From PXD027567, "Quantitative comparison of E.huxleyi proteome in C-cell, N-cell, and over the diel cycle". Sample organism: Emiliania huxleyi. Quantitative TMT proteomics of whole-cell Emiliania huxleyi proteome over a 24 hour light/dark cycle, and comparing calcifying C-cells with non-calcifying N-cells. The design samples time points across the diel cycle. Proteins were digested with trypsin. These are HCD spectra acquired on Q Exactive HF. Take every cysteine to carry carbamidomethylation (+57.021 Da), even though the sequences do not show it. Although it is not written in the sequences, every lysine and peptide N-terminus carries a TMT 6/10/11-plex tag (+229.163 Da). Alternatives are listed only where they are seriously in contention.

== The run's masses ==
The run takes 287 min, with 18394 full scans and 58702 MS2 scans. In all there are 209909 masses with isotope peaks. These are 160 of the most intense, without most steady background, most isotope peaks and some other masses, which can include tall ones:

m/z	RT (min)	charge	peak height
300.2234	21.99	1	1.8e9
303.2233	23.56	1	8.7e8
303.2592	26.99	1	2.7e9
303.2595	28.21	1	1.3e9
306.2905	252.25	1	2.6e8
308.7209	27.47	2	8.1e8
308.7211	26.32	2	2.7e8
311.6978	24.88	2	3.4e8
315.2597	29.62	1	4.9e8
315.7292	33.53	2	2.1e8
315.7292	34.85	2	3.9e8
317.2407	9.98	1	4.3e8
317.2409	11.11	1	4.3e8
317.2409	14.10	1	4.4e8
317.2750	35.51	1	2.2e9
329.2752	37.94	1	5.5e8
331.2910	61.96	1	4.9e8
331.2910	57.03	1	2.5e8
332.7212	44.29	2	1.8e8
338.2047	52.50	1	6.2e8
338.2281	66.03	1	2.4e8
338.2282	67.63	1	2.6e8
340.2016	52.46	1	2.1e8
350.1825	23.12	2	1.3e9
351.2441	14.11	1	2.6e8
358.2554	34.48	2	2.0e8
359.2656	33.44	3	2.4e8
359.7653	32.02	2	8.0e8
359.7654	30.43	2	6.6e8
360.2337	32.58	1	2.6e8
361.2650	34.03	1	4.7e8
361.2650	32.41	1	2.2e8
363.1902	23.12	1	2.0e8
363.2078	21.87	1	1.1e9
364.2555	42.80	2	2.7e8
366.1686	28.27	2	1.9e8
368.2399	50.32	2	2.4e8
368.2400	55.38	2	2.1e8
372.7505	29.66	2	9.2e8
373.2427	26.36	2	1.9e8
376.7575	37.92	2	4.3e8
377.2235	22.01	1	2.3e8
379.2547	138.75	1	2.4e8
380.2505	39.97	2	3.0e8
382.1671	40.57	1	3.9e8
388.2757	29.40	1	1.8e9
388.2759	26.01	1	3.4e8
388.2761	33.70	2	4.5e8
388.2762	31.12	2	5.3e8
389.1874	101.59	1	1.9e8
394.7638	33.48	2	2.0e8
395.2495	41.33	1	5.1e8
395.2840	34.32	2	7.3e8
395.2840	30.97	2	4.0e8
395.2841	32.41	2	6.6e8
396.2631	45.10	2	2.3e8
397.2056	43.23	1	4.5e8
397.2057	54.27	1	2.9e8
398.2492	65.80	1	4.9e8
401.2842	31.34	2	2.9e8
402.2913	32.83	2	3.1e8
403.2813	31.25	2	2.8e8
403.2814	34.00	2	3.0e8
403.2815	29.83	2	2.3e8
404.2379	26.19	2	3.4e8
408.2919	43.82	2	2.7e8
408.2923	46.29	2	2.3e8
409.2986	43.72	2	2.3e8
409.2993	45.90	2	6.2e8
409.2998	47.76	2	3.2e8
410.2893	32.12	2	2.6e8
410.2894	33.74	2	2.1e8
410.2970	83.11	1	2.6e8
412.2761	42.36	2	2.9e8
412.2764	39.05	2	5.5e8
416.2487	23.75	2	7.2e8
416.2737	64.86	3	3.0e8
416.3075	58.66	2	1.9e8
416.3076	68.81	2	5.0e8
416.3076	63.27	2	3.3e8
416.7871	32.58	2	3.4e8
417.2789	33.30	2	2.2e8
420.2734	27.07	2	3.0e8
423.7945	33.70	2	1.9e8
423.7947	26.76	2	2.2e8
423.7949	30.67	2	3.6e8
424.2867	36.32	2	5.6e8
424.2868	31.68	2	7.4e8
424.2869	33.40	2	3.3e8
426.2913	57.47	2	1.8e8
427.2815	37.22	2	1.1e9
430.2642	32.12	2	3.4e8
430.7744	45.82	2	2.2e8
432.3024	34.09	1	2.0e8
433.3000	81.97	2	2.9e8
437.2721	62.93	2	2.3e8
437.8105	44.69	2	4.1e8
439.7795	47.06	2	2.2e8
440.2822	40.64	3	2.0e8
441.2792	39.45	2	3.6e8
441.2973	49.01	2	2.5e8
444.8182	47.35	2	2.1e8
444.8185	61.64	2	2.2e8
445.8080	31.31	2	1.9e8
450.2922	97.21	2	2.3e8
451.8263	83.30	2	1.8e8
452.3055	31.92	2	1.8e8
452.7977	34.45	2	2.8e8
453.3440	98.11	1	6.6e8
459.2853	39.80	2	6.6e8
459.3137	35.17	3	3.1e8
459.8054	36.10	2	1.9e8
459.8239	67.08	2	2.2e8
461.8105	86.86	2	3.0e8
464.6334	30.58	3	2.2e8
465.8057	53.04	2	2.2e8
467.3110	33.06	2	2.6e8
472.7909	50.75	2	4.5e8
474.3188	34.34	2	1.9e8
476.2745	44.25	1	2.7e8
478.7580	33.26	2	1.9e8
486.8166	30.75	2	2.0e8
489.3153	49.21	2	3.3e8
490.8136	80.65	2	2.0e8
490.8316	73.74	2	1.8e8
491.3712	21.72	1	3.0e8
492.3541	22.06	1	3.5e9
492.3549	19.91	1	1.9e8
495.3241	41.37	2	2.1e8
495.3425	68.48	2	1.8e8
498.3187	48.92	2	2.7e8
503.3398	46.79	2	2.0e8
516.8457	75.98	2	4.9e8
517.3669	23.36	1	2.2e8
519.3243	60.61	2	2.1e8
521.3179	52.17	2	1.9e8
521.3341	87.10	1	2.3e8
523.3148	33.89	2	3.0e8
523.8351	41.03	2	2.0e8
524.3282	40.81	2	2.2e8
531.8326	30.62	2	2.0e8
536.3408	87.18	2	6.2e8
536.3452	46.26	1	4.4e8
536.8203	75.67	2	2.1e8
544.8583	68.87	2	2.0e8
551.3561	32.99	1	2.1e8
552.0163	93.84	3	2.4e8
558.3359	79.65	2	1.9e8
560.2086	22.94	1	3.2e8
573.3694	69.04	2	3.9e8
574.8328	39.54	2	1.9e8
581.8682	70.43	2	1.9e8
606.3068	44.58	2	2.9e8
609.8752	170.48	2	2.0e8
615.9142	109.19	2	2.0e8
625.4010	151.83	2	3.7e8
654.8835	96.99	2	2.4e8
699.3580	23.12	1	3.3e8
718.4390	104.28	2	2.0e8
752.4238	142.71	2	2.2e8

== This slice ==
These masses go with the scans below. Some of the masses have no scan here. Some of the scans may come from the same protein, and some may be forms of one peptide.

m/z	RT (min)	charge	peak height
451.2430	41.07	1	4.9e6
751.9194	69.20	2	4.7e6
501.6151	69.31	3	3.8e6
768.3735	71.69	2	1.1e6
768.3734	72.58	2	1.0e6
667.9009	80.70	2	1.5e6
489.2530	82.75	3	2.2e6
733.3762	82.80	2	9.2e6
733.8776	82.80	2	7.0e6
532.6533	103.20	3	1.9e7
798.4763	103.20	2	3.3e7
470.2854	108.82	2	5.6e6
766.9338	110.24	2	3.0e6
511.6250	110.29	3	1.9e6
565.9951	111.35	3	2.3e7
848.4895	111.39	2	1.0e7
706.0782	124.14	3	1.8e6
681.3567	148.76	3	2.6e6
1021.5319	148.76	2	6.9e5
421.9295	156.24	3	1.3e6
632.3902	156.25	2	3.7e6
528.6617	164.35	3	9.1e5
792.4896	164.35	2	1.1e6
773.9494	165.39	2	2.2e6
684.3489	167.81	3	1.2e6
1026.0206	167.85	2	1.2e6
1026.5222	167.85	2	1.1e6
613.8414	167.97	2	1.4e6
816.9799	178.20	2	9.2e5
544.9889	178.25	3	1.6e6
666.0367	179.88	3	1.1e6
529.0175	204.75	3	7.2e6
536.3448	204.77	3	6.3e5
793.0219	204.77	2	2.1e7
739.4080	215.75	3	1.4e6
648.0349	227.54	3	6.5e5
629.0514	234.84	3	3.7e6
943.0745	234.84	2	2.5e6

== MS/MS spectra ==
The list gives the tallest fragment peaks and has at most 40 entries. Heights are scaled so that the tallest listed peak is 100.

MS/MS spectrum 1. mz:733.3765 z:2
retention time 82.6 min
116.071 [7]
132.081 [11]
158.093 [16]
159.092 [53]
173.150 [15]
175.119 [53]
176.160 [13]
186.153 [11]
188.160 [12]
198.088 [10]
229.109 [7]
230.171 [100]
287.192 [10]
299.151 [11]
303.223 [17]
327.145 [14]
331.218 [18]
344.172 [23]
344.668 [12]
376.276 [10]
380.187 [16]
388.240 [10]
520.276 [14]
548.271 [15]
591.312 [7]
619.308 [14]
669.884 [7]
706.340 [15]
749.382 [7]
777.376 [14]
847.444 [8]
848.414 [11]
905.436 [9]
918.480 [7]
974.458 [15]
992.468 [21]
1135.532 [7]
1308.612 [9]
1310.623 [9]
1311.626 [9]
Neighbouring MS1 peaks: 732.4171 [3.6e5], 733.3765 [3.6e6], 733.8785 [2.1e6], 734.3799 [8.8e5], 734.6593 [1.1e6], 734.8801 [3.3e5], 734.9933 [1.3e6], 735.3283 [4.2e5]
Identified fragments: y1 (175.119), y8 (847.444), y9 (918.480), y11 (1135.532), b1 (331.218), b2 (388.240), b3 (548.271), b4 (619.308), b5 (706.340), b6 (777.376), b7 (848.414), b8 (905.436), b9 (992.468), y1-NH3 (158.093), y2-NH3 (344.172), b9-H2O (974.458), a1 (303.223), a3 (520.276), a4 (591.312), a6 (749.382), immonium W (159.092), intact tag (230.171)
Plausible peptides:
- TGCASAAGSLWR: secure
From: Mitochondrial carrier protein (EHUX00137_LOCUS28050, A0A7S3SW60)

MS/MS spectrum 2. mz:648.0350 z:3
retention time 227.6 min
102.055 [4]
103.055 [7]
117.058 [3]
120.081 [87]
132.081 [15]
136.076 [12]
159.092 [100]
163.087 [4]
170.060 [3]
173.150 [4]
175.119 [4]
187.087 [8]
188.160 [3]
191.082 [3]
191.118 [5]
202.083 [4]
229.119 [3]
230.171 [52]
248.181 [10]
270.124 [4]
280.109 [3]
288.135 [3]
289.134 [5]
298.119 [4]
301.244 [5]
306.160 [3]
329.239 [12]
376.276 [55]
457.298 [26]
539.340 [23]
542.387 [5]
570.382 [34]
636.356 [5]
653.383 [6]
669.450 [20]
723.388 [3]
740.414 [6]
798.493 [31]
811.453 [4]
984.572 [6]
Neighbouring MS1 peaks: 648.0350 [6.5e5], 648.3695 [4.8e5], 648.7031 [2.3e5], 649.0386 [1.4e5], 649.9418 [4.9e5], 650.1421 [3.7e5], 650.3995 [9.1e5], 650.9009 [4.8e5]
Identified fragments: y1 (376.276), y2 (539.340), y3 (653.383), y4 (740.414), y5 (811.453), b1 (329.239), b2 (457.298), b3 (570.382), b4 (669.450), b5 (798.493), b6 (984.572), y3-NH3 (636.356), y4-NH3 (723.388), a1 (301.244), a3 (542.387), internal-SN (202.083), internal-VE (229.119), immonium E (102.055), immonium F (120.081), immonium Y (136.076), immonium W (159.092), intact tag (230.171)
Plausible peptides:
- VQLVEWFASNYK: secure
From: eRF1/Pelota-like N-terminal domain-containing protein (EMIHUDRAFT_420966, R1FFU9)

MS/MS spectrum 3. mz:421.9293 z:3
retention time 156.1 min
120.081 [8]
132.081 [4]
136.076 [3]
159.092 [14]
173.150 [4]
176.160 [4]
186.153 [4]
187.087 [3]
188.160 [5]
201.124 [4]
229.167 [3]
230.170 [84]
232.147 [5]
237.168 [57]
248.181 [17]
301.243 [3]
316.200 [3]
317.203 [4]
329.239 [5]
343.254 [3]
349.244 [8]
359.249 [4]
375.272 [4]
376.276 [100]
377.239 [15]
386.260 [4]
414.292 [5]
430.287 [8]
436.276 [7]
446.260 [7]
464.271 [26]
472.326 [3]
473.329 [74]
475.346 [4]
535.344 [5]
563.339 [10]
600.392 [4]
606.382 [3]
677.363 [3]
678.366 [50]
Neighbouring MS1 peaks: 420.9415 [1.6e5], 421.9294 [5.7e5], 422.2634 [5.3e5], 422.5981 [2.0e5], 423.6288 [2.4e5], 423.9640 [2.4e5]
Identified fragments: y1 (376.276), y2 (473.329), y2++ (237.168), b1 (377.239), b2 (464.271), b3 (563.339), b4 (678.366), y1-NH3 (359.249), b2-H2O (446.260), a1 (349.244), a2 (436.276), a3 (535.344), immonium F (120.081), intact tag (230.170)
Plausible peptides:
- FSVDLPK: secure
From: eRF1/Pelota-like N-terminal domain-containing protein (EMIHUDRAFT_420966, R1FFU9)

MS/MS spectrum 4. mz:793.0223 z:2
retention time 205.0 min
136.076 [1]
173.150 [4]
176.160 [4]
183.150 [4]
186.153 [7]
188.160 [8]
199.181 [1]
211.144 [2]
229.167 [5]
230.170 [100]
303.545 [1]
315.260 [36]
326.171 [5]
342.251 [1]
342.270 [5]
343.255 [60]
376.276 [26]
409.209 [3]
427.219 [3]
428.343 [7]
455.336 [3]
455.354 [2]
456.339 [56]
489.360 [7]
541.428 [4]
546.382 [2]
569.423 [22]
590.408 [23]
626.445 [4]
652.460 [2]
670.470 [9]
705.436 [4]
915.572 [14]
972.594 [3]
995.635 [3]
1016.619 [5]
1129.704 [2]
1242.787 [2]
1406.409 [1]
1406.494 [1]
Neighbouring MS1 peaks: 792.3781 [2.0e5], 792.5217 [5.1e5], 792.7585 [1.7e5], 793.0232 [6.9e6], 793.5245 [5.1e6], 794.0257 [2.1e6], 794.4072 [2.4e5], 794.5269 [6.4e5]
Identified fragments: y1 (376.276), y2 (489.360), y3 (590.408), y4 (705.436), y6 (915.572), y7 (1016.619), y8 (1129.704), y9 (1242.787), b1 (343.255), b2 (456.339), b3 (569.423), b4 (670.470), b7 (995.635), b4-H2O (652.460), a1 (315.260), a2 (428.343), a3 (541.428), internal-PL-CO (183.150), internal-PL (211.144), internal-PLD (326.171), internal-TPLD (427.219), intact tag (230.170)
Plausible peptides:
- ILITPLDTLK: secure
From: Mitochondrial carrier protein (EHUX00137_LOCUS28050, A0A7S3SW60)

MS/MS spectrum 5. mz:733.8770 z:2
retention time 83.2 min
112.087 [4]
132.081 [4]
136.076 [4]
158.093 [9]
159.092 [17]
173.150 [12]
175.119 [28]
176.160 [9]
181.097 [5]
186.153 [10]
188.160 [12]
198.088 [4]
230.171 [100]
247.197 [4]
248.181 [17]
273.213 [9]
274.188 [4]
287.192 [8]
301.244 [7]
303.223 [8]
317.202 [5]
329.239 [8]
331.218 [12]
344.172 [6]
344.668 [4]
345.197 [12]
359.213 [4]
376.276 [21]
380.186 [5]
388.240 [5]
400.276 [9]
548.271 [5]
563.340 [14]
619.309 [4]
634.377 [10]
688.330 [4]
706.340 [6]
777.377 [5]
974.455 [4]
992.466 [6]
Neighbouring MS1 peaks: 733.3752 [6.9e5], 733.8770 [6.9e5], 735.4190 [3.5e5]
Identified fragments: y1 (175.119), b1 (331.218), b2 (388.240), b3 (548.271), b4 (619.309), b5 (706.340), b6 (777.377), b9 (992.466), y1-NH3 (158.093), y2-NH3 (344.172), b5-H2O (688.330), b9-H2O (974.455), a1 (303.223), immonium R-NH3 (112.087), immonium W (159.092), intact tag (230.171)
Plausible peptides:
- TGCASAAGSLWR isolated at M+1: secure
From: Mitochondrial carrier protein (EHUX00137_LOCUS28050, A0A7S3SW60)

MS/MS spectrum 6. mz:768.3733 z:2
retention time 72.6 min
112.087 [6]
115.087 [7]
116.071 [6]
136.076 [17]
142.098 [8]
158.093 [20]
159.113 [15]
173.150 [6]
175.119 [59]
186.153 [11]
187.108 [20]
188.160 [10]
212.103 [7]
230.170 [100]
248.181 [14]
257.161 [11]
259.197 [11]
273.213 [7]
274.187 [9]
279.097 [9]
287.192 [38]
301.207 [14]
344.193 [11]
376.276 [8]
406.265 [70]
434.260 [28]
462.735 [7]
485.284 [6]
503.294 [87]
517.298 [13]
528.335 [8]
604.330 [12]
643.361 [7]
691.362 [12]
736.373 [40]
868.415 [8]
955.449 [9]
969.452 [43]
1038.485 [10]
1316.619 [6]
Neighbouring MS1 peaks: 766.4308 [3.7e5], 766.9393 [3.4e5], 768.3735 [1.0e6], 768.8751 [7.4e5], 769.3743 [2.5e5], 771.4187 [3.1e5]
Identified fragments: y1 (175.119), y2 (274.187), y5 (503.294), y8 (868.415), y9 (955.449), b1 (287.192), b2 (434.260), y1-NH3 (158.093), y2-NH3 (257.161), y3-NH3 (344.193), y5-H2O (485.284), y10-CH4SO (1038.485), b3-CH4SO (517.298), b4-CH4SO (604.330), b5-CH4SO (691.362), b7-CH4SO (969.452), a1 (259.197), a2 (406.265), p-CH4SO++ (736.373), internal-SV-CO (159.113), internal-SV (187.108), internal-YD (279.097), immonium R-NH3 (112.087), immonium Y (136.076), intact tag (230.170)
Plausible peptides:
- GFM(+15.99)SSYDAASVR: secure
From: Cytochrome c domain-containing protein (EHUX00137_LOCUS43158, A0A7S3TRV0)

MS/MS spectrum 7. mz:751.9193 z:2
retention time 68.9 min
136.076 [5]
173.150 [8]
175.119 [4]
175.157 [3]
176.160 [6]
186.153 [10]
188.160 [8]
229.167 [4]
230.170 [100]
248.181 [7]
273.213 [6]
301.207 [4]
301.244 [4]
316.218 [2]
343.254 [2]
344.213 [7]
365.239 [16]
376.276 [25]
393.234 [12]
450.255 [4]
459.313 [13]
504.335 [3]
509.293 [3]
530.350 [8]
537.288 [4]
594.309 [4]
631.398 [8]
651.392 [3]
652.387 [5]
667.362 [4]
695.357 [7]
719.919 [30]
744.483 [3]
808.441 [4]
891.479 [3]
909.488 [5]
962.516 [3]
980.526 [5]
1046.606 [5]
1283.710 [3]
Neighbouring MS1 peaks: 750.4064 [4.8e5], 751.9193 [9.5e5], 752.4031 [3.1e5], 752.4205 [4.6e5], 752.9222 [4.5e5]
Identified fragments: y1 (376.276), b1 (393.234), b2 (450.255), b3 (537.288), b4 (594.309), b5 (695.357), b6 (808.441), b7 (909.488), b8 (980.526), y2-CH4SO (459.313), y3-CH4SO (530.350), y4-CH4SO (631.398), y5-CH4SO (744.483), y9-CH4SO (1046.606), b7-H2O (891.479), b8-H2O (962.516), a1 (365.239), a3 (509.293), a5 (667.362), p-CH4SO++ (719.919), immonium Y (136.076), intact tag (230.170)
Plausible peptides:
- YGSGTLTAM(+15.99)K: secure
From: Mitochondrial carrier protein (EHUX00137_LOCUS28050, A0A7S3SW60)

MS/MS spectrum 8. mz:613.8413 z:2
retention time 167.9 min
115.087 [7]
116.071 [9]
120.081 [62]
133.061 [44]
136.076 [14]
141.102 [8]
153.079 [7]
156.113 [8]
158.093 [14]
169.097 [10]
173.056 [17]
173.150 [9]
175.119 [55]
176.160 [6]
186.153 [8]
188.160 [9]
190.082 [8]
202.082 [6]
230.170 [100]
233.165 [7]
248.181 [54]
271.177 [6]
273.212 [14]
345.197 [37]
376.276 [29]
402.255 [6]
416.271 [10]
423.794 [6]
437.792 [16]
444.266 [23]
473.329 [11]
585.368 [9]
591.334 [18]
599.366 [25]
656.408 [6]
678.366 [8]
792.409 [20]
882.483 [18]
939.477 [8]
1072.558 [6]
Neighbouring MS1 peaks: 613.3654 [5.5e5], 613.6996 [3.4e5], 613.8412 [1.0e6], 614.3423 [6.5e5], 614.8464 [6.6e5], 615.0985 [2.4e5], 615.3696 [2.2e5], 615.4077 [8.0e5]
Identified fragments: y1 (175.119), y7 (882.483), b1 (345.197), b2 (444.266), b3 (591.334), b4 (678.366), b5 (792.409), b6 (939.477), y1-NH3 (158.093), y2-NH3 (271.177), a2 (416.271), immonium F (120.081), intact tag (230.170)
Plausible peptides:
- DVFSNFIR: secure
From: Mitochondrial carrier protein (EHUX00137_LOCUS28050, A0A7S3SW60)

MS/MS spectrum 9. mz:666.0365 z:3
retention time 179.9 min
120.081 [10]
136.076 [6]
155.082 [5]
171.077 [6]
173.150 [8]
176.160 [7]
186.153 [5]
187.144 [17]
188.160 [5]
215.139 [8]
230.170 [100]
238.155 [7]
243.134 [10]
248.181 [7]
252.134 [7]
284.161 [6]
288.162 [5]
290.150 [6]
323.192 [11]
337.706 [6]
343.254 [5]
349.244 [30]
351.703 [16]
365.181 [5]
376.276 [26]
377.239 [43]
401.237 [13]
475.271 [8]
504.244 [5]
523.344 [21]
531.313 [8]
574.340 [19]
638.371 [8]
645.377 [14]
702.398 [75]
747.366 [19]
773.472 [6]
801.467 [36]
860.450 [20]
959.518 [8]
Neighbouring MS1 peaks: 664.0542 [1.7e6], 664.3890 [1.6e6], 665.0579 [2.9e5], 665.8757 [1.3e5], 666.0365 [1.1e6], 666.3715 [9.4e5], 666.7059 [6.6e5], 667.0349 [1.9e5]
Identified fragments: y1 (376.276), y2 (523.344), y3 (638.371), b2 (504.244), b5 (747.366), b6 (860.450), b7 (959.518), immonium F (120.081), intact tag (230.170)
Plausible peptides:
- CNVSGLVLAGSADFK: secure
From: eRF1/Pelota-like N-terminal domain-containing protein (EMIHUDRAFT_420966, R1FFU9)

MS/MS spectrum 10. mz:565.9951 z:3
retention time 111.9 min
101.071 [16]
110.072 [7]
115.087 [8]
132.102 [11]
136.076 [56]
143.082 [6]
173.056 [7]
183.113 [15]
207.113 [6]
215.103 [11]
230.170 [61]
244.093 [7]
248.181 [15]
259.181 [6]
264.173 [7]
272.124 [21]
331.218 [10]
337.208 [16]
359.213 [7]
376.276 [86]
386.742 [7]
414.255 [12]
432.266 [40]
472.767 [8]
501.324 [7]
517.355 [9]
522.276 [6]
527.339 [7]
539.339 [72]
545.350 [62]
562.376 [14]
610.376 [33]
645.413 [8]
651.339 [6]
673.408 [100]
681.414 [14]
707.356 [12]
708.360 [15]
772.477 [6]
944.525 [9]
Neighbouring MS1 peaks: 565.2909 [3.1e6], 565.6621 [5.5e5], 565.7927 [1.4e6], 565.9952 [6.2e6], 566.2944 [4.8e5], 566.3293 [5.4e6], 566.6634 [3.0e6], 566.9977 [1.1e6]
Identified fragments: y1 (376.276), y2 (539.339), y3 (610.376), y4 (681.414), b1 (331.218), b2 (432.266), b3 (545.350), b4 (673.408), b5 (772.477), b7 (944.525), b2-H2O (414.255), b3-H2O (527.339), a3 (517.355), a4 (645.413), internal-AA-CO (115.087), internal-AA (143.082), internal-DG (173.056), internal-VD (215.103), internal-DGA (244.093), internal-VDG (272.124), immonium Q (101.071), immonium Y (136.076), intact tag (230.170)
Plausible peptides:
- TTLQVDGAAAYK: secure
From: Mitochondrial carrier protein (EHUX00137_LOCUS28050, A0A7S3SW60)

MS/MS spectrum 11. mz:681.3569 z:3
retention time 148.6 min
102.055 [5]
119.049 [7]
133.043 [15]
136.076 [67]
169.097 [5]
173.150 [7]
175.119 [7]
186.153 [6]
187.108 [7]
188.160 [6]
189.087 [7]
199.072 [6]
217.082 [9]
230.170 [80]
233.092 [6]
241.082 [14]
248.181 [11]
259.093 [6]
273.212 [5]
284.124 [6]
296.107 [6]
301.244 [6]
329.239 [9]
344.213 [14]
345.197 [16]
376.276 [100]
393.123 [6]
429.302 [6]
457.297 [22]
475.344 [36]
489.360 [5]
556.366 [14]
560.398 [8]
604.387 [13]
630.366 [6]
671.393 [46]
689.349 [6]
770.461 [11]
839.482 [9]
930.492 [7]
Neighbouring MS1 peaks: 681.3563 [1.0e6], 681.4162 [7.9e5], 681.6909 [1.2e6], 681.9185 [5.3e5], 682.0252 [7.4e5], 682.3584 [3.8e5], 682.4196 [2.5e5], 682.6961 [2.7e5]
Identified fragments: y1 (376.276), y2 (475.344), y3 (604.387), b1 (344.213), b2 (457.297), b3 (556.366), b4 (671.393), b5 (770.461), b6 (930.492), a2 (429.302), internal-SE-CO (189.087), internal-SE-H2O (199.072), internal-SE (217.082), internal-EE-H2O (241.082), internal-EE (259.093), immonium E (102.055), immonium C(cam) (133.043), immonium Y (136.076), intact tag (230.170)
Plausible peptides:
- NLVDVCYSEEEVK: secure
From: Cytochrome c domain-containing protein (EHUX00137_LOCUS43158, A0A7S3TRV0)

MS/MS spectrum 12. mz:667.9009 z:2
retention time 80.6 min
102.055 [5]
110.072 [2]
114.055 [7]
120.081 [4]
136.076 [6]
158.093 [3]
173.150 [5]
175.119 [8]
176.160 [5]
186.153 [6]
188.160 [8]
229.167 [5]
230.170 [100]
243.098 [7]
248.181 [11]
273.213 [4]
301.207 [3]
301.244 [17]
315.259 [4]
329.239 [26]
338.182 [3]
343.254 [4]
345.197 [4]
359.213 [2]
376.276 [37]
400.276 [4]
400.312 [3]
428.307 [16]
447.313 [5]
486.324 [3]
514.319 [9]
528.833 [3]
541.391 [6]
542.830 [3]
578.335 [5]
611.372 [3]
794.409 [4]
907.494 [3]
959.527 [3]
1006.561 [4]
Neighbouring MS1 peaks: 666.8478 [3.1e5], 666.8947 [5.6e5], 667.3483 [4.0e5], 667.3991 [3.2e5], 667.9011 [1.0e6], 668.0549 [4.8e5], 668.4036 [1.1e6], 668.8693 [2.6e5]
Identified fragments: y1 (376.276), y3 (578.335), y5 (794.409), y6 (907.494), y7 (1006.561), b1 (329.239), b2 (428.307), b3 (541.391), b7 (959.527), a1 (301.244), a2 (400.312), immonium E (102.055), intact tag (230.170)
Plausible peptides:
- VVLSESDK: secure
From: eRF1/Pelota-like N-terminal domain-containing protein (EMIHUDRAFT_420966, R1FFU9)

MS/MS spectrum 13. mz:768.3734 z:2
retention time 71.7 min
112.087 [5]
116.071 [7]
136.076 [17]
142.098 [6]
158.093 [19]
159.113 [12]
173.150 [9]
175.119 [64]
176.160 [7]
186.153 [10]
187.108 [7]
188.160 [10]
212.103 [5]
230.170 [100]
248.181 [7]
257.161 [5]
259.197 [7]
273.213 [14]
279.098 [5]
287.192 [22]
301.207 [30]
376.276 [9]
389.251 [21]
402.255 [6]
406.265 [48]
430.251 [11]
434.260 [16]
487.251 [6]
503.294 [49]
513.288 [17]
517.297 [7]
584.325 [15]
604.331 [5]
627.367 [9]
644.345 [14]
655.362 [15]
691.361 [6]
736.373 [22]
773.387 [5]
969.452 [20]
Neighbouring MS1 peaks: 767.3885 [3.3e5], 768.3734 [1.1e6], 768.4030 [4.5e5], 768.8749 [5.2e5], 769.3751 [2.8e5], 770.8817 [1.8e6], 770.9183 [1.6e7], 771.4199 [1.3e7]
Same precursor as scan 6. Recurring here: that scan's b1, b2, y1 and y5.
Identified fragments: y1 (175.119), y5 (503.294), b1 (287.192), b2 (434.260), y1-NH3 (158.093), y2-NH3 (257.161), b3-CH4SO (517.297), b4-CH4SO (604.331), b5-CH4SO (691.361), b7-CH4SO (969.452), a1 (259.197), a2 (406.265), p-CH4SO++ (736.373), immonium R-NH3 (112.087), immonium Y (136.076), intact tag (230.170)
Plausible peptides:
- GFM(+15.99)SSYDAASVR: probable
From: Cytochrome c domain-containing protein (EHUX00137_LOCUS43158, A0A7S3TRV0)

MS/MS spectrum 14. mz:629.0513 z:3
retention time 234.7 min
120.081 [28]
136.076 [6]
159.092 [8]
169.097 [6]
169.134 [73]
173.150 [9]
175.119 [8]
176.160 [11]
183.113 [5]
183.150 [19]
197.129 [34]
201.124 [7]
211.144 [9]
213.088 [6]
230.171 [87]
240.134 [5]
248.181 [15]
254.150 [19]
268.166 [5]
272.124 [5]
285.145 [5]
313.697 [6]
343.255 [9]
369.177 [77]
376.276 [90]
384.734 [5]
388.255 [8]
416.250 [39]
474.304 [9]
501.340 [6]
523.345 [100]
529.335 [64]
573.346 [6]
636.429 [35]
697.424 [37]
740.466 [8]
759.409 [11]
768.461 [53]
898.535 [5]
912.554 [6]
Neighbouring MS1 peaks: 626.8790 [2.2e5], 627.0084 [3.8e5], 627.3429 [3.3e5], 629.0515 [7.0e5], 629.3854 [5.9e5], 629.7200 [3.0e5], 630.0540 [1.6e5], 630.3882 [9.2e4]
Identified fragments: y1 (376.276), y2 (523.345), y3 (636.429), b1 (416.250), b2 (529.335), b4 (697.424), b5 (768.461), a1 (388.255), a2 (501.340), a5 (740.466), internal-PA (169.097), internal-PV-CO (169.134), internal-LP-CO (183.150), internal-PV (197.129), internal-LP (211.144), internal-PAA (240.134), internal-PVG (254.150), internal-APV (268.166), internal-VGD (272.124), internal-PVGD (369.177), immonium F (120.081), immonium W (159.092), intact tag (230.171)
Plausible peptides:
- WLPAAPVGDLLFK: secure
From: Mitochondrial carrier protein (EHUX00137_LOCUS28050, A0A7S3SW60)

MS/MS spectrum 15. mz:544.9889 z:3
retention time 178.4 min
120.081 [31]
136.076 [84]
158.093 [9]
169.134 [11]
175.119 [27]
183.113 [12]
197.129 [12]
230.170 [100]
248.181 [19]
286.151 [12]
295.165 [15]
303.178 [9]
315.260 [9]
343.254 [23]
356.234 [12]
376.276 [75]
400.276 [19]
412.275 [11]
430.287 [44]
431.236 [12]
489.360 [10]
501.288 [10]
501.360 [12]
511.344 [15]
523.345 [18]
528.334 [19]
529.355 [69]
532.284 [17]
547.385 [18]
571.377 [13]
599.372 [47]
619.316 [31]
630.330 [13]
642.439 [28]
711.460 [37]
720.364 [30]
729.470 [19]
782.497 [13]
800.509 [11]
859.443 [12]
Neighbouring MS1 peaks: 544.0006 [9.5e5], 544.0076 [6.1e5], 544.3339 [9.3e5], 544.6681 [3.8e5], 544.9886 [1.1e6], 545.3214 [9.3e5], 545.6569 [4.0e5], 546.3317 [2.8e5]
Identified fragments: y1 (175.119), y2 (303.178), y3 (431.236), y4 (532.284), y5 (619.316), y6 (720.364), b1 (343.254), b2 (430.287), b3 (529.355), b4 (642.439), b5 (729.470), b6 (800.509), y1-NH3 (158.093), y2-NH3 (286.151), b2-H2O (412.275), b3-H2O (511.344), b5-H2O (711.460), b6-H2O (782.497), a1 (315.260), a3 (501.360), intact tag (230.170)
Plausible peptides:
- LSVLSAITSTQQR: secure
From: eRF1/Pelota-like N-terminal domain-containing protein (EMIHUDRAFT_420966, R1FFU9)

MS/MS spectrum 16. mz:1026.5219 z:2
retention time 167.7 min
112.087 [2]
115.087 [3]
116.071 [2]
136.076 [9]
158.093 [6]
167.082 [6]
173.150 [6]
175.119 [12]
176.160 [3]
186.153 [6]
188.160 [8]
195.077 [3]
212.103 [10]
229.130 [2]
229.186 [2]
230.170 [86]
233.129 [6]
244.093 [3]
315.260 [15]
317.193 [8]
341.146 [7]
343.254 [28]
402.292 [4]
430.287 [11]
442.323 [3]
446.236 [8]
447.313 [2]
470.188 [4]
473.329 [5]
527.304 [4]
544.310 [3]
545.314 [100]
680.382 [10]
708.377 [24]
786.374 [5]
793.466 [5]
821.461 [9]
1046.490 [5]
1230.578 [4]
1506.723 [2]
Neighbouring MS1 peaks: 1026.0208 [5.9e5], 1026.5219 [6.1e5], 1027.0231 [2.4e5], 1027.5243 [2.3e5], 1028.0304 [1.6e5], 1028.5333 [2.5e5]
Identified fragments: y1 (175.119), y3 (317.193), y4 (446.236), y7 (786.374), y9 (1046.490), y11 (1230.578), y13 (1506.723), b1 (343.254), b2 (430.287), b3 (545.314), b4 (708.377), b5 (821.461), y1-NH3 (158.093), y2-NH3 (229.130), b3-H2O (527.304), a1 (315.260), a2 (402.292), a4 (680.382), a5 (793.466), internal-PN (212.103), internal-NE (244.093), internal-PNE (341.146), internal-PNEE (470.188), immonium R-NH3 (112.087), immonium Y (136.076), intact tag (230.170)
Plausible peptides:
- LSDYLPSPYPNEEAAR isolated at M+1: secure
From: Cytochrome c domain-containing protein (EHUX00137_LOCUS43158, A0A7S3TRV0)

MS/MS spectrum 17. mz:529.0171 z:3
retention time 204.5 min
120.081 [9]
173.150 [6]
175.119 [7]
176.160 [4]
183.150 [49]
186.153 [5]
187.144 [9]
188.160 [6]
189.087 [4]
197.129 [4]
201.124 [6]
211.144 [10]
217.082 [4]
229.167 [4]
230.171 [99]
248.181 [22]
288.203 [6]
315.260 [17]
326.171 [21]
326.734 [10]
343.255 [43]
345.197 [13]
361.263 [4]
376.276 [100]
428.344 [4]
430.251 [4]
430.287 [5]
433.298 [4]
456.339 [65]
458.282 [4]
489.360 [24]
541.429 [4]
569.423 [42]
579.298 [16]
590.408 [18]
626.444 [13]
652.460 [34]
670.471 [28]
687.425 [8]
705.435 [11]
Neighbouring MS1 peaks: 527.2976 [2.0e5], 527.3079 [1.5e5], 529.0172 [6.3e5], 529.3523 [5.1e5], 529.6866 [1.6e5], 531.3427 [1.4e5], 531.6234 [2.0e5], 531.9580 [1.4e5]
The same neutral mass as scan 4, in a different charge state and at about the same time. Recurring here: scan 4's b1, b2, b3, b4, y1, y2, y3 and y4.
Identified fragments: y1 (376.276), y2 (489.360), y3 (590.408), y4 (705.435), b1 (343.255), b2 (456.339), b3 (569.423), b4 (670.471), y4-H2O (687.425), b4-H2O (652.460), a1 (315.260), a2 (428.344), a3 (541.429), internal-PL-CO (183.150), internal-DT-CO (189.087), internal-PL (211.144), internal-DT (217.082), internal-PLD (326.171), intact tag (230.171)
Plausible peptides:
- ILITPLDTLK: secure
From: Mitochondrial carrier protein (EHUX00137_LOCUS28050, A0A7S3SW60)

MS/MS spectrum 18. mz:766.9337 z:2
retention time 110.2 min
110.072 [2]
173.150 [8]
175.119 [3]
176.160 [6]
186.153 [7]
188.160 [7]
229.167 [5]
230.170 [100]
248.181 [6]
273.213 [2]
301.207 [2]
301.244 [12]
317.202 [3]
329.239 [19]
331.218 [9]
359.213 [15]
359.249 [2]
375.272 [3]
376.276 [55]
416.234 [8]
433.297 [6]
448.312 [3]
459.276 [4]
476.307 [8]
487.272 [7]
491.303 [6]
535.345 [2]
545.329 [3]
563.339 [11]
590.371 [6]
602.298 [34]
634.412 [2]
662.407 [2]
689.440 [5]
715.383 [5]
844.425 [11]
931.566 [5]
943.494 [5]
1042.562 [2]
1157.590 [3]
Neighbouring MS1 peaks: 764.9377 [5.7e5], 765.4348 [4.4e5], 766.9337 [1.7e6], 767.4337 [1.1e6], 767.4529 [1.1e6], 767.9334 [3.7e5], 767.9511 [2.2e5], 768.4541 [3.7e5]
Identified fragments: y1 (376.276), y2 (491.303), y3 (590.371), y4 (689.440), y6 (931.566), b1 (359.213), b2 (416.234), b3 (487.272), b4 (602.298), b5 (715.383), b6 (844.425), b7 (943.494), b8 (1042.562), b9 (1157.590), y1-NH3 (359.249), a1 (331.218), a3 (459.276), intact tag (230.170)
Plausible peptides:
- EGADLEVVDK: secure
From: eRF1/Pelota-like N-terminal domain-containing protein (EMIHUDRAFT_420966, R1FFU9)

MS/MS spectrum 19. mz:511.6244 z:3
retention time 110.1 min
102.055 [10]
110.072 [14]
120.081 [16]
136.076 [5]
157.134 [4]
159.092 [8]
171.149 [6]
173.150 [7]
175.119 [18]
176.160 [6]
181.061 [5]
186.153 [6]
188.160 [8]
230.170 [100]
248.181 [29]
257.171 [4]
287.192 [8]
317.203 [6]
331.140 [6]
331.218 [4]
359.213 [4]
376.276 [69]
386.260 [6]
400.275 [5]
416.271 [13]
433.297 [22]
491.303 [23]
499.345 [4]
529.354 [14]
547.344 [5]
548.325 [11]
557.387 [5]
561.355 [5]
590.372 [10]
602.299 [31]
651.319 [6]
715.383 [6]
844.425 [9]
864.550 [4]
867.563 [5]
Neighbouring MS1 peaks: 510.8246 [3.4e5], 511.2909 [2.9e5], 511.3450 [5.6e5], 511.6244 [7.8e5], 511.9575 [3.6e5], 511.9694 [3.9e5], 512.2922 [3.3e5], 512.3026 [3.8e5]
The same neutral mass as scan 18, in a different charge state and at about the same time. The peaks in common include scan 18's b1, b4, b5, b6, y1, y2 and y3.
Identified fragments: y1 (376.276), y2 (491.303), y3 (590.372), b1 (359.213), b4 (602.299), b5 (715.383), b6 (844.425), a1 (331.218), immonium E (102.055), intact tag (230.170)
Plausible peptides:
- EGADLEVVDK: secure
From: eRF1/Pelota-like N-terminal domain-containing protein (EMIHUDRAFT_420966, R1FFU9)

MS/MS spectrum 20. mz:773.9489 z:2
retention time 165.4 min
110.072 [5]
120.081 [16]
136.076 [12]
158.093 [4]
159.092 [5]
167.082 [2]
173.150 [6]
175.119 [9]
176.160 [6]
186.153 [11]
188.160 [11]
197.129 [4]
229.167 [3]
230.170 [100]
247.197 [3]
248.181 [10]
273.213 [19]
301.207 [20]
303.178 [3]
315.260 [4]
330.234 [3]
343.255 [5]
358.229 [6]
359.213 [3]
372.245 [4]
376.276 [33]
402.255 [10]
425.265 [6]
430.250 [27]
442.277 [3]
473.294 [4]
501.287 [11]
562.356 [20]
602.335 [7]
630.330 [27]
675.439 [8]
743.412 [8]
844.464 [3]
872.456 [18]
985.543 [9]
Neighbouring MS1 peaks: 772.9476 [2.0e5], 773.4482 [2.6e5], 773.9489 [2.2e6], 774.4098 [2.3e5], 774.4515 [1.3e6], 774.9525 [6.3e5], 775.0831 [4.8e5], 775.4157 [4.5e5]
Identified fragments: y1 (376.276), y2 (562.356), y3 (675.439), b1 (301.207), b2 (430.250), b3 (501.287), b4 (630.330), b5 (743.412), b6 (872.456), b7 (985.543), a1 (273.213), a2 (402.255), a3 (473.294), a4 (602.335), a6 (844.464), immonium W (159.092), intact tag (230.170)
Plausible peptides:
- AEAEIEIWK: secure
From: eRF1/Pelota-like N-terminal domain-containing protein (EMIHUDRAFT_420966, R1FFU9)

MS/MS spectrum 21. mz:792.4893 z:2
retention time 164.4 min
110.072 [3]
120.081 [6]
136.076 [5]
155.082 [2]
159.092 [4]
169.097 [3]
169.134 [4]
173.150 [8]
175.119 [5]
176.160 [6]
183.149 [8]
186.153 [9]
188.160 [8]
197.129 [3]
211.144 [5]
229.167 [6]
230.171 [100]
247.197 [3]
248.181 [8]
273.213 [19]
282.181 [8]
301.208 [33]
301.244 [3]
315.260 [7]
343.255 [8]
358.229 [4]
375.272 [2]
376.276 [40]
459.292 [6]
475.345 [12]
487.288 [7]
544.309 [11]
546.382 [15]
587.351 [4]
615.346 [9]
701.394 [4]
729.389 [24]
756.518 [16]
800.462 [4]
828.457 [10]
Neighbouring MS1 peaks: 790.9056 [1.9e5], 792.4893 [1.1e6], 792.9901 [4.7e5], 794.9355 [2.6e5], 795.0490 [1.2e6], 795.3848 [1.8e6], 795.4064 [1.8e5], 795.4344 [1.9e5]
Identified fragments: y1 (376.276), y2 (475.345), y3 (546.382), y5 (756.518), b1 (301.208), b2 (487.288), b3 (544.309), b4 (615.346), b5 (729.389), b6 (828.457), a1 (273.213), a2 (459.292), a4 (587.351), a5 (701.394), a6 (800.462), internal-VP-CO (169.134), internal-PI-CO (183.149), internal-VP (197.129), internal-PI (211.144), internal-PIA (282.181), immonium W (159.092), intact tag (230.171)
Plausible peptides:
- AWGANVPIAVK: secure
From: Mitochondrial carrier protein (EHUX00137_LOCUS28050, A0A7S3SW60)

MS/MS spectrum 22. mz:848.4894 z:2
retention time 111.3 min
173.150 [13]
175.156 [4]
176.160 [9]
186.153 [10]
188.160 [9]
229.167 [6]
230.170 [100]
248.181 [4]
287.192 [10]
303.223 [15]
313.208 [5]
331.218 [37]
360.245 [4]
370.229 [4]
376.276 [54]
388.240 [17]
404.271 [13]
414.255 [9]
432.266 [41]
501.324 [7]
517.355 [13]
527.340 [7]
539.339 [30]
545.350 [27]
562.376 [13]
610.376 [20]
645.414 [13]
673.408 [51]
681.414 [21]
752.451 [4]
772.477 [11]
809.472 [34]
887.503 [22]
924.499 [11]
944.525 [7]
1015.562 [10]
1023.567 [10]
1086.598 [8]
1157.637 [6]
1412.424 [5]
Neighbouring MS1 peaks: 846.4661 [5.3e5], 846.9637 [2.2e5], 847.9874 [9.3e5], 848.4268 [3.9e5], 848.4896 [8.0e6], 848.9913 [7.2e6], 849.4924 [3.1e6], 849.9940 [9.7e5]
The same neutral mass as scan 10, at another charge. Recurring here: that scan's b3, b4, b5, b7, y1, y2, y3 and y4.
Identified fragments: y1 (376.276), y2 (539.339), y3 (610.376), y4 (681.414), y5 (752.451), y6 (809.472), y7 (924.499), y8 (1023.567), b1 (331.218), b2 (432.266), b3 (545.350), b4 (673.408), b5 (772.477), b6 (887.503), b7 (944.525), b8 (1015.562), b9 (1086.598), b10 (1157.637), b2-H2O (414.255), b3-H2O (527.340), a1 (303.223), a2 (404.271), a3 (517.355), a4 (645.414), intact tag (230.170)
Plausible peptides:
- TTLQVDGAAAYK: secure
From: Mitochondrial carrier protein (EHUX00137_LOCUS28050, A0A7S3SW60)

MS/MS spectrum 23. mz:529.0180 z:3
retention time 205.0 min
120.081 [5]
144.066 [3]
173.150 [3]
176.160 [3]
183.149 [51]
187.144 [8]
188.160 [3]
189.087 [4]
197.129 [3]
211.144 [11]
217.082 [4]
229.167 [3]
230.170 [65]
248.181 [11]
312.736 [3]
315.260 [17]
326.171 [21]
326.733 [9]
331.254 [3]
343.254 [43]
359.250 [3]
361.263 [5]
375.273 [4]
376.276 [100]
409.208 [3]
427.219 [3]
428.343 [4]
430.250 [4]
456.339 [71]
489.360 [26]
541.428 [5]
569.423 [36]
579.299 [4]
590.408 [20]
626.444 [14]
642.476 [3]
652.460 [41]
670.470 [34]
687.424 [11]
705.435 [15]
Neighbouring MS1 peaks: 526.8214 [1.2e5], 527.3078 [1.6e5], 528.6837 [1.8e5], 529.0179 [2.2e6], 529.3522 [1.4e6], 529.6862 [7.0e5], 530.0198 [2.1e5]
Same neutral mass as scan 4, in a different charge state and at about the same time. The peaks in common include that scan's b1, b2, b3, b4, y1, y2, y3 and y4.
Identified fragments: y1 (376.276), y2 (489.360), y3 (590.408), y4 (705.435), b1 (343.254), b2 (456.339), b3 (569.423), b4 (670.470), y1-NH3 (359.250), y4-H2O (687.424), b4-H2O (652.460), a1 (315.260), a2 (428.343), a3 (541.428), a4 (642.476), internal-PL-CO (183.149), internal-DT-CO (189.087), internal-PL (211.144), internal-DT (217.082), internal-PLD (326.171), internal-TPLD (427.219), intact tag (230.170)
Plausible peptides:
- ILITPLDTLK: secure
From: Mitochondrial carrier protein (EHUX00137_LOCUS28050, A0A7S3SW60)

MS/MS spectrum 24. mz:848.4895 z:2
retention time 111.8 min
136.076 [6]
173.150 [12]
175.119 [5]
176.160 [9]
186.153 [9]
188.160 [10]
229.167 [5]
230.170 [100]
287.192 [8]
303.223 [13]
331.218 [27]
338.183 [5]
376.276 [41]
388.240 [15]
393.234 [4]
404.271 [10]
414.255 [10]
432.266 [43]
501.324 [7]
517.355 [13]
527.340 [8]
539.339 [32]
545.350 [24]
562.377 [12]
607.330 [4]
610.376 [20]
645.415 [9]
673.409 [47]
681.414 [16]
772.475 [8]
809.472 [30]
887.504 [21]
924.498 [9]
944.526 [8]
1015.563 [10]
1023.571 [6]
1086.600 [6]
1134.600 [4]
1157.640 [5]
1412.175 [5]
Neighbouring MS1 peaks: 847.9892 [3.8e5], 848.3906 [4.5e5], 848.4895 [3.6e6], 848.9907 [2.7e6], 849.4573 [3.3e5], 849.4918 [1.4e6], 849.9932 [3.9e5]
Same precursor as scan 22. Recurring here: that scan's b10, y1, y2, y3, y4, y6, y7 and y8.
Identified fragments: y1 (376.276), y2 (539.339), y3 (610.376), y4 (681.414), y6 (809.472), y7 (924.498), y8 (1023.571), b1 (331.218), b2 (432.266), b3 (545.350), b4 (673.409), b5 (772.475), b6 (887.504), b7 (944.526), b8 (1015.563), b9 (1086.600), b10 (1157.640), y9-NH3 (1134.600), b2-H2O (414.255), b3-H2O (527.340), a1 (303.223), a2 (404.271), a3 (517.355), a4 (645.415), immonium Y (136.076), intact tag (230.170)
Plausible peptides:
- TTLQVDGAAAYK: secure
From: Mitochondrial carrier protein (EHUX00137_LOCUS28050, A0A7S3SW60)

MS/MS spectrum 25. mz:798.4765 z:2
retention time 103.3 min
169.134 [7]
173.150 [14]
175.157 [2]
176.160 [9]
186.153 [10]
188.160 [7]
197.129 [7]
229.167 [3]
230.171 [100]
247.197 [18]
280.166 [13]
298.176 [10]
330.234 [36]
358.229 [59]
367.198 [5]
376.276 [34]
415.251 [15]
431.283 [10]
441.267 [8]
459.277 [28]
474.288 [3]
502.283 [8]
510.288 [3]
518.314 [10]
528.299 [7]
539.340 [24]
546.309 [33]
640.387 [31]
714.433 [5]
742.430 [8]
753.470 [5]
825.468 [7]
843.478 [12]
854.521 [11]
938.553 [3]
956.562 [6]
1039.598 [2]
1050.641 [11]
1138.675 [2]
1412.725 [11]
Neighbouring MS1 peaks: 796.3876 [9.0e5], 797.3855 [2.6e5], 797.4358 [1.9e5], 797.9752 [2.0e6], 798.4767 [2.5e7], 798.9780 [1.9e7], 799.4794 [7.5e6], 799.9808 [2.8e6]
Identified fragments: y1 (376.276), y2 (539.340), y3 (640.387), y4 (753.470), y5 (854.521), y7 (1050.641), b1 (358.229), b2 (459.277), b3 (546.309), b5 (742.430), b6 (843.478), b7 (956.562), b2-H2O (441.267), b3-H2O (528.299), b6-H2O (825.468), b7-H2O (938.553), b8-H2O (1039.598), a1 (330.234), a2 (431.283), a3 (518.314), a5 (714.433), internal-PV-CO (169.134), internal-PV (197.129), internal-PVT-H2O (280.166), internal-PVT (298.176), intact tag (230.171)
Plausible peptides:
- QTSPVTITYK: secure
From: Mitochondrial carrier protein (EHUX00137_LOCUS28050, A0A7S3SW60)

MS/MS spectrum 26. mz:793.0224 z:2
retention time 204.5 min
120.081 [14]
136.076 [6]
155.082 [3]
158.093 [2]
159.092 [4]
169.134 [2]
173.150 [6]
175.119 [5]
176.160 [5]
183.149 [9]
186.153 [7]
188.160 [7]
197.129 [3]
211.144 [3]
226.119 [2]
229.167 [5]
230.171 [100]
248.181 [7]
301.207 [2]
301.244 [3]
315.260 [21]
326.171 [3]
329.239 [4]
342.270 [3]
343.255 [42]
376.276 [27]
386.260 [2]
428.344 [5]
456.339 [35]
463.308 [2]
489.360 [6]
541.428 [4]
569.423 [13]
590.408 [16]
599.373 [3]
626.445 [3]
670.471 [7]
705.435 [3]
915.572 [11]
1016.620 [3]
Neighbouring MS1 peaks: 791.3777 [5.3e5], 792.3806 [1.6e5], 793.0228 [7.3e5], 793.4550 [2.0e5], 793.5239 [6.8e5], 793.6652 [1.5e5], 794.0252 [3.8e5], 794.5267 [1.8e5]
The same precursor as scan 4. The peaks in common include that scan's b3, b4, y1, y2, y3, y4, y6 and y7.
Identified fragments: y1 (376.276), y2 (489.360), y3 (590.408), y4 (705.435), y6 (915.572), y7 (1016.620), b1 (343.255), b2 (456.339), b3 (569.423), b4 (670.471), a1 (315.260), a2 (428.344), a3 (541.428), internal-PL-CO (183.149), internal-PL (211.144), internal-PLD (326.171), intact tag (230.171)
Plausible peptides:
- ILITPLDTLK: secure
From: Mitochondrial carrier protein (EHUX00137_LOCUS28050, A0A7S3SW60)

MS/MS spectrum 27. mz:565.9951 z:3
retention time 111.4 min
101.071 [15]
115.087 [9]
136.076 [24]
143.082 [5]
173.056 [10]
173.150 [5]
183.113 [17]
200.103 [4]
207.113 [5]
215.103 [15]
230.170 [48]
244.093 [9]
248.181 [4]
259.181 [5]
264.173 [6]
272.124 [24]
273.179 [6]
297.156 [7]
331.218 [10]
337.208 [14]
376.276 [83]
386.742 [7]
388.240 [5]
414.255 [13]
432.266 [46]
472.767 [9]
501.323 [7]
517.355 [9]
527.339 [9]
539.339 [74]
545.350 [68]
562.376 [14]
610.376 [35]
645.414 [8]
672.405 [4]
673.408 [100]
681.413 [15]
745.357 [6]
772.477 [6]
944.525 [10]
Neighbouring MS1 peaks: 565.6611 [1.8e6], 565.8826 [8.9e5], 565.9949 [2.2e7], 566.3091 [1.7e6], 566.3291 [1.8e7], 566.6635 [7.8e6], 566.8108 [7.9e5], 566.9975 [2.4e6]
Same precursor as scan 10. The peaks in common include scan 10's b3, b4, b5, b7, y1, y2, y3 and y4.
Identified fragments: y1 (376.276), y2 (539.339), y3 (610.376), y4 (681.413), b1 (331.218), b2 (432.266), b3 (545.350), b4 (673.408), b5 (772.477), b7 (944.525), b2-H2O (414.255), b3-H2O (527.339), a3 (517.355), a4 (645.414), internal-AA-CO (115.087), internal-AA (143.082), internal-DG (173.056), internal-GAA (200.103), internal-VD (215.103), internal-DGA (244.093), internal-VDG (272.124), immonium Q (101.071), immonium Y (136.076), intact tag (230.170)
Plausible peptides:
- TTLQVDGAAAYK: secure
From: Mitochondrial carrier protein (EHUX00137_LOCUS28050, A0A7S3SW60)

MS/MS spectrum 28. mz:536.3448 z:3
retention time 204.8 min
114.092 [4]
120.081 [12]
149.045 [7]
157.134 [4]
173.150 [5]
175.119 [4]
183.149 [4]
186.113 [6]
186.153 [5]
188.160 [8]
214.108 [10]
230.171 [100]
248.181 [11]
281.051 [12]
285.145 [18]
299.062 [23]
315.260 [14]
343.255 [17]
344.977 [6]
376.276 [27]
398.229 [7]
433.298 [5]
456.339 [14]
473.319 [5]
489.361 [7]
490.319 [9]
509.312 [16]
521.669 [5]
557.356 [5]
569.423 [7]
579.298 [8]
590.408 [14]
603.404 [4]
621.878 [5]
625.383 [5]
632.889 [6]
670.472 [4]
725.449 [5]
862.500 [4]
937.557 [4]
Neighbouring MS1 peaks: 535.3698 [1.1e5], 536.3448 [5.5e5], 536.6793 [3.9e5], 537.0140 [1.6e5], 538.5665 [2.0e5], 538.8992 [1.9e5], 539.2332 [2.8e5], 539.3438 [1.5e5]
Relative to scan 23, this peptide measures about 21.98 Da heavier. Recurring here: scan 23's b1, b2, b3, b4, y1, y2 and y3.
Identified fragments: y1 (376.276), y2 (489.361), y3 (590.408), y6 (937.557), y9++ (632.889), b1 (343.255), b2 (456.339), b3 (569.423), b4 (670.472), a1 (315.260), intact tag (230.171)
Plausible peptides:
- ILITPLDTLK, carrying a sodium ion in place of a proton (+21.982 Da) at an undetermined site: probable
From: Mitochondrial carrier protein (EHUX00137_LOCUS28050, A0A7S3SW60)

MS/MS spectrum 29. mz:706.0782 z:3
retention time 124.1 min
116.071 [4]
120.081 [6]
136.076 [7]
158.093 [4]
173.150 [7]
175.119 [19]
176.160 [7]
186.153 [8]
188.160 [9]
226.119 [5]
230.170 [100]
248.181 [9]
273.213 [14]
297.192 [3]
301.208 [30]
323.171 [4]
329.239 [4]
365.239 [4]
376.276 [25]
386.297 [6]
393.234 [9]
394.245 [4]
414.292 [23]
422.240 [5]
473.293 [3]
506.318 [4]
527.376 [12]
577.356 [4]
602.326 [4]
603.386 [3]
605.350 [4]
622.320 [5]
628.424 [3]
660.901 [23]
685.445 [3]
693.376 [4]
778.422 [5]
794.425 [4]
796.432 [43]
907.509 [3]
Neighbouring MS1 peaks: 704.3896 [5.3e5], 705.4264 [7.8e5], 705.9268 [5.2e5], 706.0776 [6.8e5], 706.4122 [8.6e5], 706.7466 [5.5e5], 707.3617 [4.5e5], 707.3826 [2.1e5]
Identified fragments: y1 (175.119), y6 (602.326), y8 (796.432), b1 (301.208), b2 (414.292), b3 (527.376), b4 (628.424), b5 (685.445), b7++ (603.386), b8++ (660.901), y1-NH3 (158.093), y8-H2O (778.422), a1 (273.213), a2 (386.297), internal-PAG (226.119), internal-PPAG (323.171), internal-PPAGV (422.240), internal-KD (473.293), internal-GYKD (693.376), immonium Y (136.076), intact tag (230.170)
Plausible peptides:
- ALLTGYKDPPAGVAER: secure
From: Cytochrome c domain-containing protein (EHUX00137_LOCUS43158, A0A7S3TRV0)

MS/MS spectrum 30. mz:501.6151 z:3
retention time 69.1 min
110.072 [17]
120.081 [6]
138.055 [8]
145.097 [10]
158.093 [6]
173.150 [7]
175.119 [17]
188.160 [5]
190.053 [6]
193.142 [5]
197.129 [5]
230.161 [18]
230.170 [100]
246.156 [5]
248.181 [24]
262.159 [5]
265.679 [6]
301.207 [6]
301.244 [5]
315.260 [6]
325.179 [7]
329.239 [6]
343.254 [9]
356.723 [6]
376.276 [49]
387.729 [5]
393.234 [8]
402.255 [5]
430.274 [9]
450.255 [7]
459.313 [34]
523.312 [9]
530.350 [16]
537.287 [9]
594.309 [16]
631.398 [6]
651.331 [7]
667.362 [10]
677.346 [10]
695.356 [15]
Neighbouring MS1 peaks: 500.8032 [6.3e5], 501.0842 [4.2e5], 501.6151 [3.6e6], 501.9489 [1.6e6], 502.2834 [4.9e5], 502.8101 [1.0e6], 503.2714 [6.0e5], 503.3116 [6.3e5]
The same neutral mass as scan 7, in a different charge state and at about the same time. The peaks in common include that scan's b1, b2, b3, b4, b5 and y1.
Identified fragments: y1 (376.276), y2 (523.312), y2++ (262.159), b1 (393.234), b2 (450.255), b3 (537.287), b4 (594.309), b5 (695.356), y2-CH4SO (459.313), y2-CH4SO++ (230.161), y3-CH4SO (530.350), y4-CH4SO (631.398), b5-H2O (677.346), a5 (667.362), intact tag (230.170)
Plausible peptides:
- YGSGTLTAM(+15.99)K: secure
From: Mitochondrial carrier protein (EHUX00137_LOCUS28050, A0A7S3SW60)

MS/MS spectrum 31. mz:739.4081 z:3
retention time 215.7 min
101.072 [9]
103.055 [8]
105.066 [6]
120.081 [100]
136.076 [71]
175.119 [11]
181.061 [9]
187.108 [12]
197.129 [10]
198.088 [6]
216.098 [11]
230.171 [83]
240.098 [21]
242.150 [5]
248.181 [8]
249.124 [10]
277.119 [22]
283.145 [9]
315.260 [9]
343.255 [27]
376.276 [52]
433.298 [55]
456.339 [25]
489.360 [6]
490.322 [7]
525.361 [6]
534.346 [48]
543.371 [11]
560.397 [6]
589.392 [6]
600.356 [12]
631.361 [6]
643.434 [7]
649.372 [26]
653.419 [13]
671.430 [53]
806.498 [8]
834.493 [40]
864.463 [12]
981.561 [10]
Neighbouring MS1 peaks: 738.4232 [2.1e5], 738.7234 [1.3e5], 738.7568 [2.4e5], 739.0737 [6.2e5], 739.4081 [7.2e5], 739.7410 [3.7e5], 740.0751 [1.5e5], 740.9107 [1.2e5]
Identified fragments: y1 (376.276), y2 (433.298), y3 (534.346), y4 (649.372), y6 (864.463), b1 (343.255), b2 (456.339), b3 (543.371), b4 (671.430), b5 (834.493), b6 (981.561), y4-H2O (631.361), b3-H2O (525.361), b4-H2O (653.419), a1 (315.260), a4 (643.434), a5 (806.498), internal-SQ-H2O (198.088), internal-SQ (216.098), internal-QI (242.150), internal-FE-CO (249.124), internal-FE (277.119), immonium Q (101.072), immonium F (120.081), immonium Y (136.076), intact tag (230.171)
Plausible peptides:
- LISQYFEQISQDTGK isolated at M+1: secure
From: eRF1/Pelota-like N-terminal domain-containing protein (EMIHUDRAFT_420966, R1FFU9)

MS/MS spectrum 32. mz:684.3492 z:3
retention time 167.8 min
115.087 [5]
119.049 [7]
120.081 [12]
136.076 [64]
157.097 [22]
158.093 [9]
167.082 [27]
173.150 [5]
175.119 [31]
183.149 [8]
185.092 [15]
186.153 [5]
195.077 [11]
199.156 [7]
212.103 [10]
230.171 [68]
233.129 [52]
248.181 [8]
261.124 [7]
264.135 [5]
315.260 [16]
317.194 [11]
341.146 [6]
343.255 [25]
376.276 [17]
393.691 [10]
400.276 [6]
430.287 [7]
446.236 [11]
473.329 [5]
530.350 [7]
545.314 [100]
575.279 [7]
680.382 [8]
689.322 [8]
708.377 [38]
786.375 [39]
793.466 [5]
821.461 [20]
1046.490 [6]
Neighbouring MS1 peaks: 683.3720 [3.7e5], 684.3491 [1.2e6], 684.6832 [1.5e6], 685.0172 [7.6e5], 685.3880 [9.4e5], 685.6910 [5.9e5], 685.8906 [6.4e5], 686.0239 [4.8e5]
Identified fragments: y1 (175.119), y3 (317.194), y4 (446.236), y5 (575.279), y6 (689.322), y7 (786.375), y7++ (393.691), y9 (1046.490), b1 (343.255), b2 (430.287), b3 (545.314), b4 (708.377), b5 (821.461), y1-NH3 (158.093), a1 (315.260), a4 (680.382), a5 (793.466), internal-PS-CO (157.097), internal-PS-H2O (167.082), internal-PS (185.092), internal-PN (212.103), internal-PY-CO (233.129), internal-PY (261.124), internal-PNE (341.146), immonium Y (136.076), intact tag (230.171)
Plausible peptides:
- LSDYLPSPYPNEEAAR: secure
From: Cytochrome c domain-containing protein (EHUX00137_LOCUS43158, A0A7S3TRV0)

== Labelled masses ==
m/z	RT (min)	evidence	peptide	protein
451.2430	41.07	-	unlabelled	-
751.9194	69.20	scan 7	YGSGTLTAM(+15.99)K	Mitochondrial carrier protein (A0A7S3SW60)
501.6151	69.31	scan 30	YGSGTLTAM(+15.99)K	Mitochondrial carrier protein (A0A7S3SW60)
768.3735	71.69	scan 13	GFM(+15.99)SSYDAASVR	Cytochrome c domain-containing protein (A0A7S3TRV0)
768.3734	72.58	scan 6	GFM(+15.99)SSYDAASVR	Cytochrome c domain-containing protein (A0A7S3TRV0)
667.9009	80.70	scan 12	VVLSESDK	eRF1/Pelota-like N-terminal domain-containing protein (R1FFU9)
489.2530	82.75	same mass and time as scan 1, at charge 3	TGCASAAGSLWR	Mitochondrial carrier protein (A0A7S3SW60)
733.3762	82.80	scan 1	TGCASAAGSLWR	Mitochondrial carrier protein (A0A7S3SW60)
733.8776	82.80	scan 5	TGCASAAGSLWR isolated at M+1	Mitochondrial carrier protein (A0A7S3SW60)
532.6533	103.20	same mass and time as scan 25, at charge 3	QTSPVTITYK	Mitochondrial carrier protein (A0A7S3SW60)
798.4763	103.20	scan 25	QTSPVTITYK	Mitochondrial carrier protein (A0A7S3SW60)
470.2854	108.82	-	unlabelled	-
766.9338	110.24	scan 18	EGADLEVVDK	eRF1/Pelota-like N-terminal domain-containing protein (R1FFU9)
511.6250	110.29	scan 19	EGADLEVVDK	eRF1/Pelota-like N-terminal domain-containing protein (R1FFU9)
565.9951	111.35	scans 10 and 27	TTLQVDGAAAYK	Mitochondrial carrier protein (A0A7S3SW60)
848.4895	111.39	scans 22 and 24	TTLQVDGAAAYK	Mitochondrial carrier protein (A0A7S3SW60)
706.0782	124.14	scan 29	ALLTGYKDPPAGVAER	Cytochrome c domain-containing protein (A0A7S3TRV0)
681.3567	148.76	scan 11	NLVDVCYSEEEVK	Cytochrome c domain-containing protein (A0A7S3TRV0)
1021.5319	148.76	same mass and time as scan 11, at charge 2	NLVDVCYSEEEVK	Cytochrome c domain-containing protein (A0A7S3TRV0)
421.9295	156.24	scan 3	FSVDLPK	eRF1/Pelota-like N-terminal domain-containing protein (R1FFU9)
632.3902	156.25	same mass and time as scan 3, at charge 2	FSVDLPK	eRF1/Pelota-like N-terminal domain-containing protein (R1FFU9)
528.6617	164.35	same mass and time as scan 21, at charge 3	AWGANVPIAVK	Mitochondrial carrier protein (A0A7S3SW60)
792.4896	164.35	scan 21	AWGANVPIAVK	Mitochondrial carrier protein (A0A7S3SW60)
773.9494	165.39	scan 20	AEAEIEIWK	eRF1/Pelota-like N-terminal domain-containing protein (R1FFU9)
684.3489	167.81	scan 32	LSDYLPSPYPNEEAAR	Cytochrome c domain-containing protein (A0A7S3TRV0)
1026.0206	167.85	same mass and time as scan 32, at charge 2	LSDYLPSPYPNEEAAR	Cytochrome c domain-containing protein (A0A7S3TRV0)
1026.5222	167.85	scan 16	LSDYLPSPYPNEEAAR isolated at M+1	Cytochrome c domain-containing protein (A0A7S3TRV0)
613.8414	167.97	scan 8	DVFSNFIR	Mitochondrial carrier protein (A0A7S3SW60)
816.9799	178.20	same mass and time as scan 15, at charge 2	LSVLSAITSTQQR	eRF1/Pelota-like N-terminal domain-containing protein (R1FFU9)
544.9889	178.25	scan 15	LSVLSAITSTQQR	eRF1/Pelota-like N-terminal domain-containing protein (R1FFU9)
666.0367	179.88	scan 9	CNVSGLVLAGSADFK	eRF1/Pelota-like N-terminal domain-containing protein (R1FFU9)
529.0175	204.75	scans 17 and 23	ILITPLDTLK	Mitochondrial carrier protein (A0A7S3SW60)
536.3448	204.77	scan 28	ILITPLDTLK, carrying a sodium ion in place of a proton (+21.982 Da) at an undetermined site	Mitochondrial carrier protein (A0A7S3SW60)
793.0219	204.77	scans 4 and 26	ILITPLDTLK	Mitochondrial carrier protein (A0A7S3SW60)
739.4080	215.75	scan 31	LISQYFEQISQDTGK isolated at M+1	eRF1/Pelota-like N-terminal domain-containing protein (R1FFU9)
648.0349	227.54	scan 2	VQLVEWFASNYK	eRF1/Pelota-like N-terminal domain-containing protein (R1FFU9)
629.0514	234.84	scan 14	WLPAAPVGDLLFK	Mitochondrial carrier protein (A0A7S3SW60)
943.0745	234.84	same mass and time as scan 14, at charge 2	WLPAAPVGDLLFK	Mitochondrial carrier protein (A0A7S3SW60)

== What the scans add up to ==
- Scans 1, 4, 5, 7, 8, 10, 14, 17, 21, 22, 23, 24, 25, 26, 27, 28 and 30: 8 peptides of Mitochondrial carrier protein (EHUX00137_LOCUS28050, A0A7S3SW60). These scans cover residues 145-154, 198-242, 284-296, 312-319 and 326-335 of its 381 residues.
- Scans 2, 3, 9, 12, 15, 18, 19, 20 and 31: 8 peptides of eRF1/Pelota-like N-terminal domain-containing protein (EMIHUDRAFT_420966, R1FFU9). These scans cover residues 10-18, 71-83, 174-180, 221-243, 287-301 and 362-383 of its 430 residues.
- Scans 6, 11, 13, 16, 29 and 32: 4 peptides of Cytochrome c domain-containing protein (EHUX00137_LOCUS43158, A0A7S3TRV0). These scans cover residues 109-120, 143-155, 180-195 and 222-237 of its 331 residues.